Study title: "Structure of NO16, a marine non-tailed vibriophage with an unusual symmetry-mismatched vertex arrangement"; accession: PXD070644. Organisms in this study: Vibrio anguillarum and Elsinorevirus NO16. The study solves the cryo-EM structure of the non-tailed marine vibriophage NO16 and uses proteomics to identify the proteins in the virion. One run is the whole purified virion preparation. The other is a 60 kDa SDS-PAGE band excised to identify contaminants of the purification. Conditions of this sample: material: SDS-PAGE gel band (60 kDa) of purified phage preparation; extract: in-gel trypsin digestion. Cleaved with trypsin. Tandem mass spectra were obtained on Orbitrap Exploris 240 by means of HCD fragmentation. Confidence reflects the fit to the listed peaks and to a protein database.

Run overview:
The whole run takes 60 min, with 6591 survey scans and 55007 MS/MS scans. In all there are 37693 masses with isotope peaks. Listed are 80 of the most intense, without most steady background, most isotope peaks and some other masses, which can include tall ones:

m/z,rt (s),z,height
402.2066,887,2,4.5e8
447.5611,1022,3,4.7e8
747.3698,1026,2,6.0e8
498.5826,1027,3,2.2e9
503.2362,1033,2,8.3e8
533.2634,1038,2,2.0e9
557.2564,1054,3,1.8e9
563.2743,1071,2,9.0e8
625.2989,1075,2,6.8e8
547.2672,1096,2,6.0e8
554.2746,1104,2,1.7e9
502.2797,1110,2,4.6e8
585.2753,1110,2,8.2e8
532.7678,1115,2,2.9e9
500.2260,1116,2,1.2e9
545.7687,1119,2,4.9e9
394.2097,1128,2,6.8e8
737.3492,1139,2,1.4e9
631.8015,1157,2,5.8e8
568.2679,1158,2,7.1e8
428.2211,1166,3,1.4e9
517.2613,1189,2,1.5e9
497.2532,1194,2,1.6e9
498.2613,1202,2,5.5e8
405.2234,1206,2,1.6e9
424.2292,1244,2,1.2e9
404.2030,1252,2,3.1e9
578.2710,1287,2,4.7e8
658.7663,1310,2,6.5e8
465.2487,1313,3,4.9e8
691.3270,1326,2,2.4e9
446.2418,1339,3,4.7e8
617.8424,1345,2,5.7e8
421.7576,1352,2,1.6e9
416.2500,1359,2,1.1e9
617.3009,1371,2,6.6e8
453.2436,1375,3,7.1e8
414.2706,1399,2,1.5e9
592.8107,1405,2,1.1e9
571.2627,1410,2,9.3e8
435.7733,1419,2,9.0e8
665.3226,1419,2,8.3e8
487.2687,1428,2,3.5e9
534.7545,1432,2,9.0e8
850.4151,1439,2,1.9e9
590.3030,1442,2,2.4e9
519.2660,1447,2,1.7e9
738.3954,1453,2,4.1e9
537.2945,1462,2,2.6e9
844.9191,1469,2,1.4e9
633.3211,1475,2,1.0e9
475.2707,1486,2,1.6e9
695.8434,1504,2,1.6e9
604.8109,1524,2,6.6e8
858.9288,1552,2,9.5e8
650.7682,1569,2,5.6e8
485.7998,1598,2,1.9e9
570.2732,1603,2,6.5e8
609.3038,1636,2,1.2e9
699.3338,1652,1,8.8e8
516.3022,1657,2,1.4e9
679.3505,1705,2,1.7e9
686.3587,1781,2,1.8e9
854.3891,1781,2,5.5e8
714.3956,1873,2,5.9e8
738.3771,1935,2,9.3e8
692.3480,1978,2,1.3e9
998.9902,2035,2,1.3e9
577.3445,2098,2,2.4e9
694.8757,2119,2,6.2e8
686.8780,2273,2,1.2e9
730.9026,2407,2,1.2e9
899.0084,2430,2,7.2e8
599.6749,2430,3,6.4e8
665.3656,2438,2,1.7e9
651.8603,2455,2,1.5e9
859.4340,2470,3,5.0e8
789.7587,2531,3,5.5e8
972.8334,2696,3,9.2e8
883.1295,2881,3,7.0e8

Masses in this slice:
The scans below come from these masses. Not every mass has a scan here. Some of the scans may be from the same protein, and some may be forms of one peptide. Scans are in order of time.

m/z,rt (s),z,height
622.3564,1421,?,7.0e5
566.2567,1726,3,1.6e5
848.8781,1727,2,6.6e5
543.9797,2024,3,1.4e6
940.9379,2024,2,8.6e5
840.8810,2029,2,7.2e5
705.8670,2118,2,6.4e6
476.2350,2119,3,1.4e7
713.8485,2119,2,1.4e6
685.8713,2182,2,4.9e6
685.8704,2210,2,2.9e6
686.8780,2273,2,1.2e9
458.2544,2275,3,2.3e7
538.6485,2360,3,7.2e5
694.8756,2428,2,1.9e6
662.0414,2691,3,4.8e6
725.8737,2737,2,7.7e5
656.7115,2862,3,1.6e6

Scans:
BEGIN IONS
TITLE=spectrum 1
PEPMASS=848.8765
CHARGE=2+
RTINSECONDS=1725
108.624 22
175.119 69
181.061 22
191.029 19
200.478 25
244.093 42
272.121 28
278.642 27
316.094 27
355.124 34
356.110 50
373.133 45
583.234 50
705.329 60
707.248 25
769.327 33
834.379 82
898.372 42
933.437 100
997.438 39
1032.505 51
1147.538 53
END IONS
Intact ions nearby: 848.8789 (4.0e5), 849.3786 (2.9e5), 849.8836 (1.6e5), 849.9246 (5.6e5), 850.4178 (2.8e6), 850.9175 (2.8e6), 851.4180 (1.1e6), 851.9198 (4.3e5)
Match: QDELDVVEGM[Oxidation]QFDR
ID confidence: high
From: a variant or close relative of Chaperonin GroEL (groL, A0ABD4KMS5)
Fragment ions:
ion	m/z
y1	175.119
y6	769.327
y7	898.372
y8	997.438
b2	244.093
b3	373.133
y6-CH4SO	705.329
y8-CH4SO	933.437
y9-CH4SO	1032.505
y10-CH4SO	1147.538
b3-H2O	355.124
b3-NH3	356.110
b5-H2O	583.234

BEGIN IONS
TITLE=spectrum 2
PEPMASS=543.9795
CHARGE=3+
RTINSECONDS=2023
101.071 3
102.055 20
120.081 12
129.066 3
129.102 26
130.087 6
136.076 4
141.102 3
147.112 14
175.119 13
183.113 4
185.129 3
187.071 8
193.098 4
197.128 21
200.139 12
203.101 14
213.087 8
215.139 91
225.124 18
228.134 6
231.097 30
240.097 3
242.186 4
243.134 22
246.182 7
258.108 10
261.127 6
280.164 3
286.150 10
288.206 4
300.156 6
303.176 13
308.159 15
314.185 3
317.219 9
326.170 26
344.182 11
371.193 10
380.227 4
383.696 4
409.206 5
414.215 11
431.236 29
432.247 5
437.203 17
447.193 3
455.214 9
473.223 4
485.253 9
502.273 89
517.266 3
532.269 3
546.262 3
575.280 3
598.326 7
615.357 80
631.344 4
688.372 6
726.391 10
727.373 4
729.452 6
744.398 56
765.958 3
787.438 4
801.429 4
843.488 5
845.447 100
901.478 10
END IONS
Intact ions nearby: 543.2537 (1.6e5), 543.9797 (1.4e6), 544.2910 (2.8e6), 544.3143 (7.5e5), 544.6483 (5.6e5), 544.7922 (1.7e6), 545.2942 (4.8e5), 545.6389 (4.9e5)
Match: IKM[Oxidation]LEGVNILADAVK
ID confidence: high
From: Chaperonin GroEL (groL, A0ABD4KMS5)
Fragment ions:
ion	m/z
y1	147.112
y2	246.182
y3	317.219
y4	432.247
y7	729.452
y8	843.488
b2	242.186
b5	631.344
b6	688.372
b7	787.438
b8	901.478
y1-H2O	129.102
y1-NH3	130.087
E immonium	102.055
Apparently also in the isolation window: ELTELAQQR (2+, m/z 544.29): y1 175.119, b2 243.134, y2 303.176, b3 344.182, y3 431.236, b4 473.223, y4 502.273, y5 615.357, y6 744.398, y7 845.447

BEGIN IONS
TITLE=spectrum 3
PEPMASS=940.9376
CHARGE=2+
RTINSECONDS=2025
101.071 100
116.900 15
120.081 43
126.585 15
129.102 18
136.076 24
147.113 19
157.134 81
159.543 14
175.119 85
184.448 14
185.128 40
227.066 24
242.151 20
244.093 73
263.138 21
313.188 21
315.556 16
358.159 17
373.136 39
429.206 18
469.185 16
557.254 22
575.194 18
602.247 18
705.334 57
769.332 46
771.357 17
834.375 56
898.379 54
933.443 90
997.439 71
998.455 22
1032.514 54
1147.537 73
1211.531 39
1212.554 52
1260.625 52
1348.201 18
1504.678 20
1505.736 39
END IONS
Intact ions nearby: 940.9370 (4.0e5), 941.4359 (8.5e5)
Relative to scan 1, this peptide measures about 184.12 Da heavier. Recurring here: that scan's y1, y6, y7 and y8. Shifted by that mass: that scan's b3 to 557.254 (b5 here).
Match: ALQDELDVVEGM[Oxidation]QFDR
ID confidence: very high
From: a variant or close relative of Chaperonin GroEL (groL, A0ABD4KMS5)
Fragment ions:
ion	m/z
y1	175.119
y6	769.332
y7	898.379
y8	997.439
y10	1211.531
b2	185.128
b3	313.188
b5	557.254
y6-CH4SO	705.334
y7-CH4SO	834.375
y8-CH4SO	933.443
y9-CH4SO	1032.514
y10-CH4SO	1147.537
y11-CH4SO	1260.625
a2	157.134
int DEL	358.159
int QDE	373.136
Q immonium	101.071
F immonium	120.081

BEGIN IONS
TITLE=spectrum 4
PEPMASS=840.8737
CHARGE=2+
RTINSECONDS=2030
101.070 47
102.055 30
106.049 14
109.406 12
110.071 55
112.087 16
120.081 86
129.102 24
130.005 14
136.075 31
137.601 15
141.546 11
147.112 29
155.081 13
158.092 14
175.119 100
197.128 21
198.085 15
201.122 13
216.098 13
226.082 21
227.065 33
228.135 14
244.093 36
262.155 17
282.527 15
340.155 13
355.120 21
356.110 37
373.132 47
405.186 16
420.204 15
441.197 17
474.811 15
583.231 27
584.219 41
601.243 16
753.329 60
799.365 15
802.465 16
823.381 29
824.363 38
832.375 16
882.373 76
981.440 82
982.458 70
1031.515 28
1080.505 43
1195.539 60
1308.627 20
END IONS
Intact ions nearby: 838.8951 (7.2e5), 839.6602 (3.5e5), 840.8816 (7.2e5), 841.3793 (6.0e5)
Against scan 1, this peptide measures about 16.01 Da lighter. The peaks in common include that scan's b2, b3 and y1. Moved by the same mass: that scan's y6 to 753.329, y7 to 882.373, y8 to 981.440.
Match: QDELDVVEGMQFDR
ID confidence: high
From: a variant or close relative of Chaperonin GroEL (groL, A0ABD4KMS5)
Fragment ions:
ion	m/z
y1	175.119
y6	753.329
y7	882.373
y8	981.440
y9	1080.505
y10	1195.539
y11	1308.627
b2	244.093
b3	373.132
b5	601.243
b7	799.365
y1-NH3	158.092
b2-H2O	226.082
b2-NH3	227.065
b3-H2O	355.120
b3-NH3	356.110
b5-H2O	583.231
b5-NH3	584.219
a1	101.070
a2	216.098
parent-NH3^2	832.375
E immonium	102.055
R-NH3 immonium	112.087
F immonium	120.081

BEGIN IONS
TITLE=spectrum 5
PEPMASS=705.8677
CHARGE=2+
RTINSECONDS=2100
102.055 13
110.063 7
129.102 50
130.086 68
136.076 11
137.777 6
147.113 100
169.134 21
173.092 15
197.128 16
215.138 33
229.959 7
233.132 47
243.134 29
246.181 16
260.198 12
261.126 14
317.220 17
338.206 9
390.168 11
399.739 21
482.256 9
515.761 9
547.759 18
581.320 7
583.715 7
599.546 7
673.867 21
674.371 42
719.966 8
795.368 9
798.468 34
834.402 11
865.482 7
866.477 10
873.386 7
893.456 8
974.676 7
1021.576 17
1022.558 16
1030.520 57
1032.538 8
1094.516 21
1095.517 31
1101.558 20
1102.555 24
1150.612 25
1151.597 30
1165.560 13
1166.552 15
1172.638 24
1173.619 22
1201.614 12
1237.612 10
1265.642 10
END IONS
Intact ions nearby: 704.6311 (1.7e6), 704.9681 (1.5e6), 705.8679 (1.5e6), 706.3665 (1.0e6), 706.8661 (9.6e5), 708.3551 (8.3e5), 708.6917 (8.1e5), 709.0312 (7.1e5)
Relative to scan 2, this peptide measures about 219.20 Da lighter. Shared peaks include scan 2's y1, y2 and y3.
Match: M[Oxidation]LEGVNILADAVK with a sodium ion in place of a proton (+21.982 Da) (unlocalised)
ID confidence: high
From: Chaperonin GroEL (groL, A0ABD4KMS5)
Fragment ions:
ion	m/z
y1	147.113
y2	246.181
y3	317.220
y8	865.482
y10	1021.576
y11	1150.612
b2	261.126
b3	390.168
b10	1094.516
b11	1165.560
y1-H2O	129.102
y1-NH3	130.086
b2-CH4SO	197.128
b10-CH4SO	1030.520
b11-CH4SO	1101.558
a2	233.132
parent-CH4SO^2	673.867
E immonium	102.055
b11-CH4SO 13C	1102.555

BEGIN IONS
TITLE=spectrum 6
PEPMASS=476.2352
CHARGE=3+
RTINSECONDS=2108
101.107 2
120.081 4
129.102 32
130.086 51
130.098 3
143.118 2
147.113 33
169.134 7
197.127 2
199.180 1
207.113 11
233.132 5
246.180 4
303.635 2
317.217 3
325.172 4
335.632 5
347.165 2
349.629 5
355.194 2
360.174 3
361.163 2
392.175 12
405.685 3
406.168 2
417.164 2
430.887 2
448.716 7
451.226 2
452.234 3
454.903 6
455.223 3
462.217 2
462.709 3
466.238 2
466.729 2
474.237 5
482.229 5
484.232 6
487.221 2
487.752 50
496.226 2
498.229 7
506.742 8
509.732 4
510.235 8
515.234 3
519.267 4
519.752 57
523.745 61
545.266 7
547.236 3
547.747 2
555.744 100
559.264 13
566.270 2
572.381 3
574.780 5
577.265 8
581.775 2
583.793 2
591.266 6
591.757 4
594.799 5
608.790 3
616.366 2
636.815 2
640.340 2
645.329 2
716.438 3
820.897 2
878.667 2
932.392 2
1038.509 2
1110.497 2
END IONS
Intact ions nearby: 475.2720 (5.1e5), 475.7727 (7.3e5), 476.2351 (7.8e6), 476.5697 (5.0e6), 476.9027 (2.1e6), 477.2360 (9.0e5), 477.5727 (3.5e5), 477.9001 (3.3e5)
Relative to scan 5, this peptide measures about 15.96 Da heavier. Recurring here: that scan's y1, y2 and y3. Shifted by that mass: that scan's b10 to 1110.497.
Match: M[Oxidation]LEGVNILADAVK, carrying a calcium ion in place of two protons (+37.947 Da) at an undetermined site
ID confidence: high
From: Chaperonin GroEL (groL, A0ABD4KMS5)
Fragment ions:
ion	m/z
y1	147.113
y2	246.180
y3	317.217
y6	616.366
y11^2	583.793
y12^2	640.340
b10	1110.497
y1-H2O	129.102
y1-NH3	130.086
y11-H2O^2	574.780
b2-CH4SO	197.127
a2	233.132
parent-CH4SO^3	454.903
K immonium	101.107

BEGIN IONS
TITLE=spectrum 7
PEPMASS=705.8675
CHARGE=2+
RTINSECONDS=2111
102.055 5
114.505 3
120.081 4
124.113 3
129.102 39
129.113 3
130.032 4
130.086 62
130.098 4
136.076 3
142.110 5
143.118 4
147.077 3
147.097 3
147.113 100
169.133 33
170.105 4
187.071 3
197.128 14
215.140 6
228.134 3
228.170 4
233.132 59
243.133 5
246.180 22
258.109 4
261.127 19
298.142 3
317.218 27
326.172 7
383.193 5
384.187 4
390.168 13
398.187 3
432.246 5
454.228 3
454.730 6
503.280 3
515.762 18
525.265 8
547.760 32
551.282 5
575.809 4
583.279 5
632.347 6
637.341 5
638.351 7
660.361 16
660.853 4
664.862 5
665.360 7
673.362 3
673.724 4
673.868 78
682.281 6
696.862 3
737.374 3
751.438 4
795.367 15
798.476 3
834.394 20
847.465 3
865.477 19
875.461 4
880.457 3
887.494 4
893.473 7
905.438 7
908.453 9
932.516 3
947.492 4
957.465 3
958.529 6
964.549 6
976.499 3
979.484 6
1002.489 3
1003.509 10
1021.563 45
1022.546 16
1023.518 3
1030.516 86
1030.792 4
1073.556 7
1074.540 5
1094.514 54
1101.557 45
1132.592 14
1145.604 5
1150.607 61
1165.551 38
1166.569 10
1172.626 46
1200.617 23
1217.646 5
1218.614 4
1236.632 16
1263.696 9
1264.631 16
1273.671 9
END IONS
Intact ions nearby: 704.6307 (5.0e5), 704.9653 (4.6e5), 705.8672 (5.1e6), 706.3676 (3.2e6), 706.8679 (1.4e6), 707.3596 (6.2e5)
Same neutral mass and time as scan 5, whose b3, b10, b11, y2, y3, y8, y10 and y11 recur. So it is probably the same peptide, although on its own this scan gives no match.
Match: unknown

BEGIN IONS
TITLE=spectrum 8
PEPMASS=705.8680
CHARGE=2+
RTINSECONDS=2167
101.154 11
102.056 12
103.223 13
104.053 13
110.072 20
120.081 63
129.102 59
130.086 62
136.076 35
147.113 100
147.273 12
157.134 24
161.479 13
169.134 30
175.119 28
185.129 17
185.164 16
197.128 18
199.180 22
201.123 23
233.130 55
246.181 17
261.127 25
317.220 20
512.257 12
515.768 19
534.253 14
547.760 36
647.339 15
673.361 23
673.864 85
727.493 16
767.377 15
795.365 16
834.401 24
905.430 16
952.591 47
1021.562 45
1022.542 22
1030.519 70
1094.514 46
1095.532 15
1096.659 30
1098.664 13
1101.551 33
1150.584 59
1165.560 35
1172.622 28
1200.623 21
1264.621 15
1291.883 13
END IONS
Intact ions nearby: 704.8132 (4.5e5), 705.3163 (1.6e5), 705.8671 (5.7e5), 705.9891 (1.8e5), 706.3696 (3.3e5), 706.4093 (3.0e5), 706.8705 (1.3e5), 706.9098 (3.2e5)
Match: M[Oxidation]LEGVNILADAVK, carrying a sodium ion in place of a proton (+21.982 Da) at an undetermined site
ID confidence: very low
From: Chaperonin GroEL (groL, A0ABD4KMS5), if the peptide is right
Fragment ions:
ion	m/z
y1	147.113
y2	246.181
y3	317.220
b2	261.127
b7	795.365
b10	1094.514
b11	1165.560
b12	1264.621
y1-H2O	129.102
y1-NH3	130.086
b2-CH4SO	197.128
b10-CH4SO	1030.519
b11-CH4SO	1101.551
b12-CH4SO	1200.623
a2	233.130
a7	767.377
parent-CH4SO^2	673.864
M immonium	104.053

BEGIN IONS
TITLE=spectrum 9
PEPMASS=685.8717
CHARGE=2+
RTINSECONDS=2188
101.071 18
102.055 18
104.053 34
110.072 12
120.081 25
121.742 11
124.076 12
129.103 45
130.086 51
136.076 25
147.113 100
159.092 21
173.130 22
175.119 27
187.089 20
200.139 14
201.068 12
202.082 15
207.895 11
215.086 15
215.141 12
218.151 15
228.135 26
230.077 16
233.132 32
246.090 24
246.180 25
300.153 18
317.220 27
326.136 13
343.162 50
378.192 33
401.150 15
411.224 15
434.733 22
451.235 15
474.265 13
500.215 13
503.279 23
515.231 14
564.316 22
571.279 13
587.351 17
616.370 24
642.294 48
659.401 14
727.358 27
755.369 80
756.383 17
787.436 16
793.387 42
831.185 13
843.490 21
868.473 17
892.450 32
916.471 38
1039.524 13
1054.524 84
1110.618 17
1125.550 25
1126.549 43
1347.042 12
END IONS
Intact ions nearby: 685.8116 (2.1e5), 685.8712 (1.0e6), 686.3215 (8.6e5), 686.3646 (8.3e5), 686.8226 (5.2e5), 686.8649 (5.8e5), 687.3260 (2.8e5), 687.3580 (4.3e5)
Relative to scan 5, this peptide measures about 39.99 Da lighter. Shared peaks include scan 5's y1, y2 and y3. Shifted by that mass: scan 5's b10 to 1054.524, b11 to 1125.550, y11 to 1110.618.
Match: M[Oxidation]LE[Dehydrated]GVNILADAVK
ID confidence: high
From: Chaperonin GroEL (groL, A0ABD4KMS5)
Fragment ions:
ion	m/z
y1	147.113
y2	246.180
y3	317.220
y5	503.279
y6	616.370
y8	843.490
y11	1110.618
b6	642.294
b7	755.369
b8	868.473
b10	1054.524
b11	1125.550
y1-H2O	129.103
y1-NH3	130.086
a2	233.132
int LAD	300.153
M immonium	104.053

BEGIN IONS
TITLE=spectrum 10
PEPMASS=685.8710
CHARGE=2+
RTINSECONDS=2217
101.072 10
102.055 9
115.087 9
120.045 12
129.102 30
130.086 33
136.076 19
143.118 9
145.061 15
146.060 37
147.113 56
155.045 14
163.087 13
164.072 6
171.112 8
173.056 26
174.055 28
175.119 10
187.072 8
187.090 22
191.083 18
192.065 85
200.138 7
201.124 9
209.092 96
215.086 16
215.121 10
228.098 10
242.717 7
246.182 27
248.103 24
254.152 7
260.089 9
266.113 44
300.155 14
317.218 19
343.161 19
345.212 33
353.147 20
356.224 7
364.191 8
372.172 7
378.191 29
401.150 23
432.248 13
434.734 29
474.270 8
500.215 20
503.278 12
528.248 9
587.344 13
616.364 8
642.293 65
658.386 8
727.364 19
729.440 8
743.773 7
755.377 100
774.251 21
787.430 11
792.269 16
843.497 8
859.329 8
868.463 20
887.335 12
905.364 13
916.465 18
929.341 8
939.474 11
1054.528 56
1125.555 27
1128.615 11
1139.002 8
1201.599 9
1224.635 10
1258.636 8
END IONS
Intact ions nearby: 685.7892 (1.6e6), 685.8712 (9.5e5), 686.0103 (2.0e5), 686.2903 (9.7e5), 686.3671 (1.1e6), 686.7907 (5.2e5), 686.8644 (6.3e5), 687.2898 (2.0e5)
The same precursor as scan 9 and at about the same time. Shared peaks include scan 9's b10, b11, y1, y2, y3, y5, y6 and y8.
Match: M[Oxidation]LE[Dehydrated]GVNILADAVK
ID confidence: moderate
From: Chaperonin GroEL (groL, A0ABD4KMS5), if the peptide is right
Fragment ions:
ion	m/z
y1	147.113
y2	246.182
y3	317.218
y4	432.248
y5	503.278
y6	616.364
y7	729.440
y8	843.497
b5	528.248
b6	642.293
b7	755.377
b8	868.463
b10	1054.528
b11	1125.555
b12	1224.635
y1-H2O	129.102
y1-NH3	130.086
y7-H2O^2	356.224
int LAD	300.155

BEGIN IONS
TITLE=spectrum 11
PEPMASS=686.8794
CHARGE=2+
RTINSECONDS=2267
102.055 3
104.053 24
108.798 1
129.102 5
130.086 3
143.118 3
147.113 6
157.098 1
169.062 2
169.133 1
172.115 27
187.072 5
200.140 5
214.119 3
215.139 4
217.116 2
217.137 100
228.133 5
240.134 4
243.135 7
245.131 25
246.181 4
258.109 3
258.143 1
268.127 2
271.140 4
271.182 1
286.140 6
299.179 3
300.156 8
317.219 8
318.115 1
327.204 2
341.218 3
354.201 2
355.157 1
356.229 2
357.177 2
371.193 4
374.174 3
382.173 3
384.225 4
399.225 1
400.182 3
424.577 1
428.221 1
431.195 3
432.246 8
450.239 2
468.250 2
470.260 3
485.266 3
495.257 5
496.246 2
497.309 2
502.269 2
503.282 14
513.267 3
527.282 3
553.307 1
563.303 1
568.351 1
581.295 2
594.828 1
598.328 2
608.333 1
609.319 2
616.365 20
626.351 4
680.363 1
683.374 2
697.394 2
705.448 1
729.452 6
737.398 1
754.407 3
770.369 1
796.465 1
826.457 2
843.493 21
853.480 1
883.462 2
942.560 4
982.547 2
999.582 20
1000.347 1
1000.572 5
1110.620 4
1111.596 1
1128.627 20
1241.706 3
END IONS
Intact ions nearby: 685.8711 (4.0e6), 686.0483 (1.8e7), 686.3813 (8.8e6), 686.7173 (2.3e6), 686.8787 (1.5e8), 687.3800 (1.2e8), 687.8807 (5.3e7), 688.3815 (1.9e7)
Compared with scan 9, this peptide measures about 2.02 Da heavier. The peaks in common include that scan's y1, y2, y3, y5, y6 and y8.
Match: MLEGVNILADAVK
ID confidence: very high
From: Chaperonin GroEL (groL, A0ABD4KMS5)
Fragment ions:
ion	m/z
y1	147.113
y2	246.181
y3	317.219
y4	432.246
y5	503.282
y6	616.365
y7	729.452
y8	843.493
y9	942.560
y10	999.582
y11	1128.627
y12	1241.706
b2	245.131
b3	374.174
b4	431.195
y1-H2O	129.102
y1-NH3	130.086
y5-H2O	485.266
y10-NH3	982.547
y11-H2O	1110.620
y11-NH3	1111.596
a2	217.137
int GV	157.098
int EG-H2O	169.062
int EG	187.072
int NI-CO	200.140
int VN	214.119
int LE-CO	215.139
int NI	228.133
int LE	243.135
int ADA	258.109
int EGV-H2O	268.127
int GVN	271.140
int EGV	286.140
int LEG	300.156
int VNI	327.204
int NIL	341.218
int ADAV	357.177
int LADA	371.193
int GVNI	384.225
int LEGV	399.225
int EGVN	400.182
E immonium	102.055
M immonium	104.053

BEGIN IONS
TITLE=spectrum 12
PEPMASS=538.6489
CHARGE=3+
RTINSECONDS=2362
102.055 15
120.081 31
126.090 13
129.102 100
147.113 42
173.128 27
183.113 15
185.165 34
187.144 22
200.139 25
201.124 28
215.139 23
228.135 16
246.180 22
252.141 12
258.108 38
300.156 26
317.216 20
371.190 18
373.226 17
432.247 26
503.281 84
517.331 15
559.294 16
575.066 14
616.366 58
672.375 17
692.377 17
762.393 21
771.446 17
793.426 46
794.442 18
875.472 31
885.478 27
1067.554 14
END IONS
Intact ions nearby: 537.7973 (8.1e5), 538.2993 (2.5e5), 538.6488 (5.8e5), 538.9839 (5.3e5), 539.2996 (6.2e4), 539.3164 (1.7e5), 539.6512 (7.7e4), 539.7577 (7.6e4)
Against scan 2, the neutral mass is about 15.99 Da lighter. Shared peaks include scan 2's y1, y2, y3 and y4. Shifted by that mass: scan 2's b6 to 672.375, b7 to 771.446, b8 to 885.478.
Match: IKMLEGVNILADAVK
ID confidence: very high
From: Chaperonin GroEL (groL, A0ABD4KMS5)
Fragment ions:
ion	m/z
y1	147.113
y2	246.180
y3	317.216
y4	432.247
y5	503.281
y5^2	252.141
y6	616.366
b3	373.226
b6	672.375
b7	771.446
b8	885.478
y1-H2O	129.102
int ADA	258.108
int LEG	300.156
int LADA	371.190
E immonium	102.055

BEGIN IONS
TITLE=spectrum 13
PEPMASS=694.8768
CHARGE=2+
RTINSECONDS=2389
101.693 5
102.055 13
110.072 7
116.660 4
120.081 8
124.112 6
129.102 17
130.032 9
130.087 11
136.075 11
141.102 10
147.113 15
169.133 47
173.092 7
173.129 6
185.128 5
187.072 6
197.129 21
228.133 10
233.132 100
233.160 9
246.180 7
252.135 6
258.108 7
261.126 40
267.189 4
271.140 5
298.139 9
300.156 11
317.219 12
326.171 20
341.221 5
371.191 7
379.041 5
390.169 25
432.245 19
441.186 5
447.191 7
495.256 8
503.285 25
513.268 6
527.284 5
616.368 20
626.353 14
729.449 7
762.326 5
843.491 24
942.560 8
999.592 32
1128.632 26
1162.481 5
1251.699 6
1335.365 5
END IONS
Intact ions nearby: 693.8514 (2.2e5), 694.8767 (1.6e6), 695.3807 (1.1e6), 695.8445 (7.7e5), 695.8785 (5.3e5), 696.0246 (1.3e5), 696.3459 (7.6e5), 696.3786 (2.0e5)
Relative to scan 11, this peptide measures about 15.99 Da heavier. Shared peaks include that scan's y4, y5, y6, y7, y8, y9, y10 and y11. Moved by the same mass: that scan's b2 to 261.126, b3 to 390.169, b4 to 447.191.
Match: M[Oxidation]LEGVNILADAVK
ID confidence: very high
From: Chaperonin GroEL (groL, A0ABD4KMS5)
Fragment ions:
ion	m/z
y1	147.113
y2	246.180
y3	317.219
y4	432.245
y5	503.285
y6	616.368
y7	729.449
y8	843.491
y9	942.560
y10	999.592
y11	1128.632
b2	261.126
b3	390.169
b4	447.191
y1-H2O	129.102
y1-NH3	130.087
b2-CH4SO	197.129
b3-CH4SO	326.171
a2	233.132
int LA	185.128
int EG	187.072
int NI	228.133
int ADA	258.108
int GVN	271.140
int LEG	300.156
int NIL	341.221
int LADA	371.191
E immonium	102.055

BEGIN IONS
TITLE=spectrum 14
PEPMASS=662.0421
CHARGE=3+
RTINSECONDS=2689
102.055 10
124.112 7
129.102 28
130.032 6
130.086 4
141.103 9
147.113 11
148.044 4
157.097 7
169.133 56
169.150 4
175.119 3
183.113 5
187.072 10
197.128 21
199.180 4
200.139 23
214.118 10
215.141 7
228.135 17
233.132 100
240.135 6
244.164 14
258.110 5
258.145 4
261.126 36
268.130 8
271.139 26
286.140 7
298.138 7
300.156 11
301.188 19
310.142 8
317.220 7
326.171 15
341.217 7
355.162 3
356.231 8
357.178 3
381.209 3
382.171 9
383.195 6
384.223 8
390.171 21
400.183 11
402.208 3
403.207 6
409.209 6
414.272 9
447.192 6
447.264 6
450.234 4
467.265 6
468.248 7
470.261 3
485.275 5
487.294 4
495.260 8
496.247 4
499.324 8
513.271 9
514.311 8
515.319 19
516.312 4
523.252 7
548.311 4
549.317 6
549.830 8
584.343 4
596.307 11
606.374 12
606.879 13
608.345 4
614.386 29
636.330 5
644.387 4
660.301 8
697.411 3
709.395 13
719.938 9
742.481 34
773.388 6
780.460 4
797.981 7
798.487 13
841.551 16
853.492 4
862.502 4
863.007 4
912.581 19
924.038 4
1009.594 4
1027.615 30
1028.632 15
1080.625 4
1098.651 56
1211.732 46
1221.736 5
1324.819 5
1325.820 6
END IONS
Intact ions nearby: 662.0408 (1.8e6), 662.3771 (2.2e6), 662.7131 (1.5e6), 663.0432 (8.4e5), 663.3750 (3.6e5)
Compared with scan 13, the neutral mass is about 595.37 Da heavier. Recurring here: that scan's b2, b3, b4 and y1. Shifted by that mass: scan 13's y2 to 841.551 (y8 here), y3 to 912.581 (y9 here), y4 to 1027.615 (y10 here), y5 to 1098.651 (y11 here), y6 to 1211.732 (y12 here).
Match: M[Oxidation]LEGVNILADAVKVTLGPK
ID confidence: very high
From: Chaperonin GroEL (groL, A0ABD4KMS5)
Fragment ions:
ion	m/z
y1	147.113
y2	244.164
y3	301.188
y4	414.272
y5	515.319
y6	614.386
y7	742.481
y8	841.551
y9	912.581
y10	1027.615
y10^2	514.311
y11	1098.651
y11^2	549.830
y12	1211.732
y12^2	606.374
y13	1324.819
y14^2	719.938
y16^2	797.981
y17^2	862.502
b2	261.126
b3	390.171
b4	447.192
b6	660.301
b7	773.388
y1-H2O	129.102
y1-NH3	130.086
y10-H2O	1009.594
y17-H2O^2	853.492
b2-CH4SO	197.128
b3-CH4SO	326.171
b4-CH4SO	383.195
b6-CH4SO	596.307
a2	233.132
int GV	157.097
int EG	187.072
int NI-CO	200.139
int VN	214.118
int TL	215.141
int NI	228.135
int ADA	258.110
int EGV-H2O	268.130
int GVN	271.139
int EGV	286.140
int LEG	300.156
int NIL	341.217
int ADAV	357.178
int GVNI	384.223
int EGVN	400.183
E immonium	102.055
y12^2 13C	606.879
y17^2 13C	863.007
y13 13C	1325.820

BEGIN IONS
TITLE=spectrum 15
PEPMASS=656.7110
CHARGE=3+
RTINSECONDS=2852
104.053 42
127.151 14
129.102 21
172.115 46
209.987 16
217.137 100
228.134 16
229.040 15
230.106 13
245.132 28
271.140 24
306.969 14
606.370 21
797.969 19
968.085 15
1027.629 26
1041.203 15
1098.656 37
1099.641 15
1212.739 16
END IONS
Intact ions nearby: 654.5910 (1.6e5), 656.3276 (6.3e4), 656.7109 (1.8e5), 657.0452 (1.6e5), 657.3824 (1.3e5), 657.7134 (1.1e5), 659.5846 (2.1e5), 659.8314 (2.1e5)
Relative to scan 14, this peptide measures about 15.99 Da lighter. Shared peaks include that scan's y10, y11, y12^2 and y16^2. Shifted by that mass: that scan's b2 to 245.132.
Match: MLEGVNILADAVKVTLGPK
ID confidence: high
From: Chaperonin GroEL (groL, A0ABD4KMS5)
Fragment ions:
ion	m/z
y10	1027.629
y11	1098.656
y12^2	606.370
y16^2	797.969
b2	245.132
y1-H2O	129.102
a2	217.137
int NI	228.134
int GVN	271.140
M immonium	104.053

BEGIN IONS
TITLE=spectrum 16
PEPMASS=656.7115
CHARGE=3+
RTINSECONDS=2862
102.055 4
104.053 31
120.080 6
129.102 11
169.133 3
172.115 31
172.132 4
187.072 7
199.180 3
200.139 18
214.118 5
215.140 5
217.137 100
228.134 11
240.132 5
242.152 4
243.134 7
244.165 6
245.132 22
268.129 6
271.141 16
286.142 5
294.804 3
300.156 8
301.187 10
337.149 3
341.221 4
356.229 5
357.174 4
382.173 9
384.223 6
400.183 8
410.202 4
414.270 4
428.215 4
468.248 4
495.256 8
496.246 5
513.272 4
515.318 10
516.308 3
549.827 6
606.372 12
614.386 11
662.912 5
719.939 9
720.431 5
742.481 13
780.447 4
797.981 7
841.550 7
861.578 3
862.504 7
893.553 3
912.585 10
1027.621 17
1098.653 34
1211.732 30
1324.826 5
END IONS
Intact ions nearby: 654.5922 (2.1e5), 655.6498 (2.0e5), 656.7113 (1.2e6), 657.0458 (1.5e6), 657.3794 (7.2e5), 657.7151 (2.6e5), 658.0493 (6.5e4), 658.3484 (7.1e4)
Same precursor as scan 15 and at about the same time. Shared peaks include that scan's b2, y10, y11, y12^2 and y16^2.
Match: MLEGVNILADAVKVTLGPK
ID confidence: very high
From: Chaperonin GroEL (groL, A0ABD4KMS5)
Fragment ions:
ion	m/z
y2	244.165
y3	301.187
y4	414.270
y5	515.318
y6	614.386
y7	742.481
y8	841.550
y9	912.585
y10	1027.621
y11	1098.653
y11^2	549.827
y12	1211.732
y12^2	606.372
y13	1324.826
y13^2	662.912
y14^2	719.939
y16^2	797.981
y17^2	862.504
b2	245.132
y1-H2O	129.102
a2	217.137
int EG	187.072
int NI-CO	200.139
int VN	214.118
int TL	215.140
int NI	228.134
int LE	243.134
int GVN	271.141
int LEG	300.156
int NIL	341.221
int ADAV	357.174
int GVNI	384.223
int EGVN	400.183
E immonium	102.055
M immonium	104.053

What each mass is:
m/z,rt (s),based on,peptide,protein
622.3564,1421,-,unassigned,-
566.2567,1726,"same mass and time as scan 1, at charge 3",QDELDVVEGM[Oxidation]QFDR,a variant or close relative of groL
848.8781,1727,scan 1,QDELDVVEGM[Oxidation]QFDR,a variant or close relative of groL
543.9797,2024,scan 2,IKM[Oxidation]LEGVNILADAVK,groL
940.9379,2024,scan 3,ALQDELDVVEGM[Oxidation]QFDR,a variant or close relative of groL
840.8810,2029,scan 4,QDELDVVEGMQFDR,a variant or close relative of groL
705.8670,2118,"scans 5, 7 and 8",M[Oxidation]LEGVNILADAVK with a sodium ion in place of a proton (+21.982 Da) (unlocalised),groL
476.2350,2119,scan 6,"M[Oxidation]LEGVNILADAVK, carrying a calcium ion in place of two protons (+37.947 Da) at an undetermined site",groL
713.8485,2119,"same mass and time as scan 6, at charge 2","M[Oxidation]LEGVNILADAVK and a calcium ion in place of two protons (+37.947 Da), position not fixed by the fragments",groL
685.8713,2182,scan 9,M[Oxidation]LE[Dehydrated]GVNILADAVK,groL
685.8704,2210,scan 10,M[Oxidation]LE[Dehydrated]GVNILADAVK (uncertain),"groL, if the peptide is right"
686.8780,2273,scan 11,MLEGVNILADAVK,groL
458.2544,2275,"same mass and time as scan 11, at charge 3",MLEGVNILADAVK,groL
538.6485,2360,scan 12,IKMLEGVNILADAVK,groL
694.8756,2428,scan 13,M[Oxidation]LEGVNILADAVK,groL
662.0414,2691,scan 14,M[Oxidation]LEGVNILADAVKVTLGPK,groL
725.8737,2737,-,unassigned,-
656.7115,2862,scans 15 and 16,MLEGVNILADAVKVTLGPK,groL

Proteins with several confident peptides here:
- Scans 1, 2, 3, 4, 5, 6, 9, 11, 12, 13, 14, 15 and 16: 5 peptides of Chaperonin GroEL (groL, A0ABD4KMS5) or of its close relatives. Scans 8 and 10 may belong here too.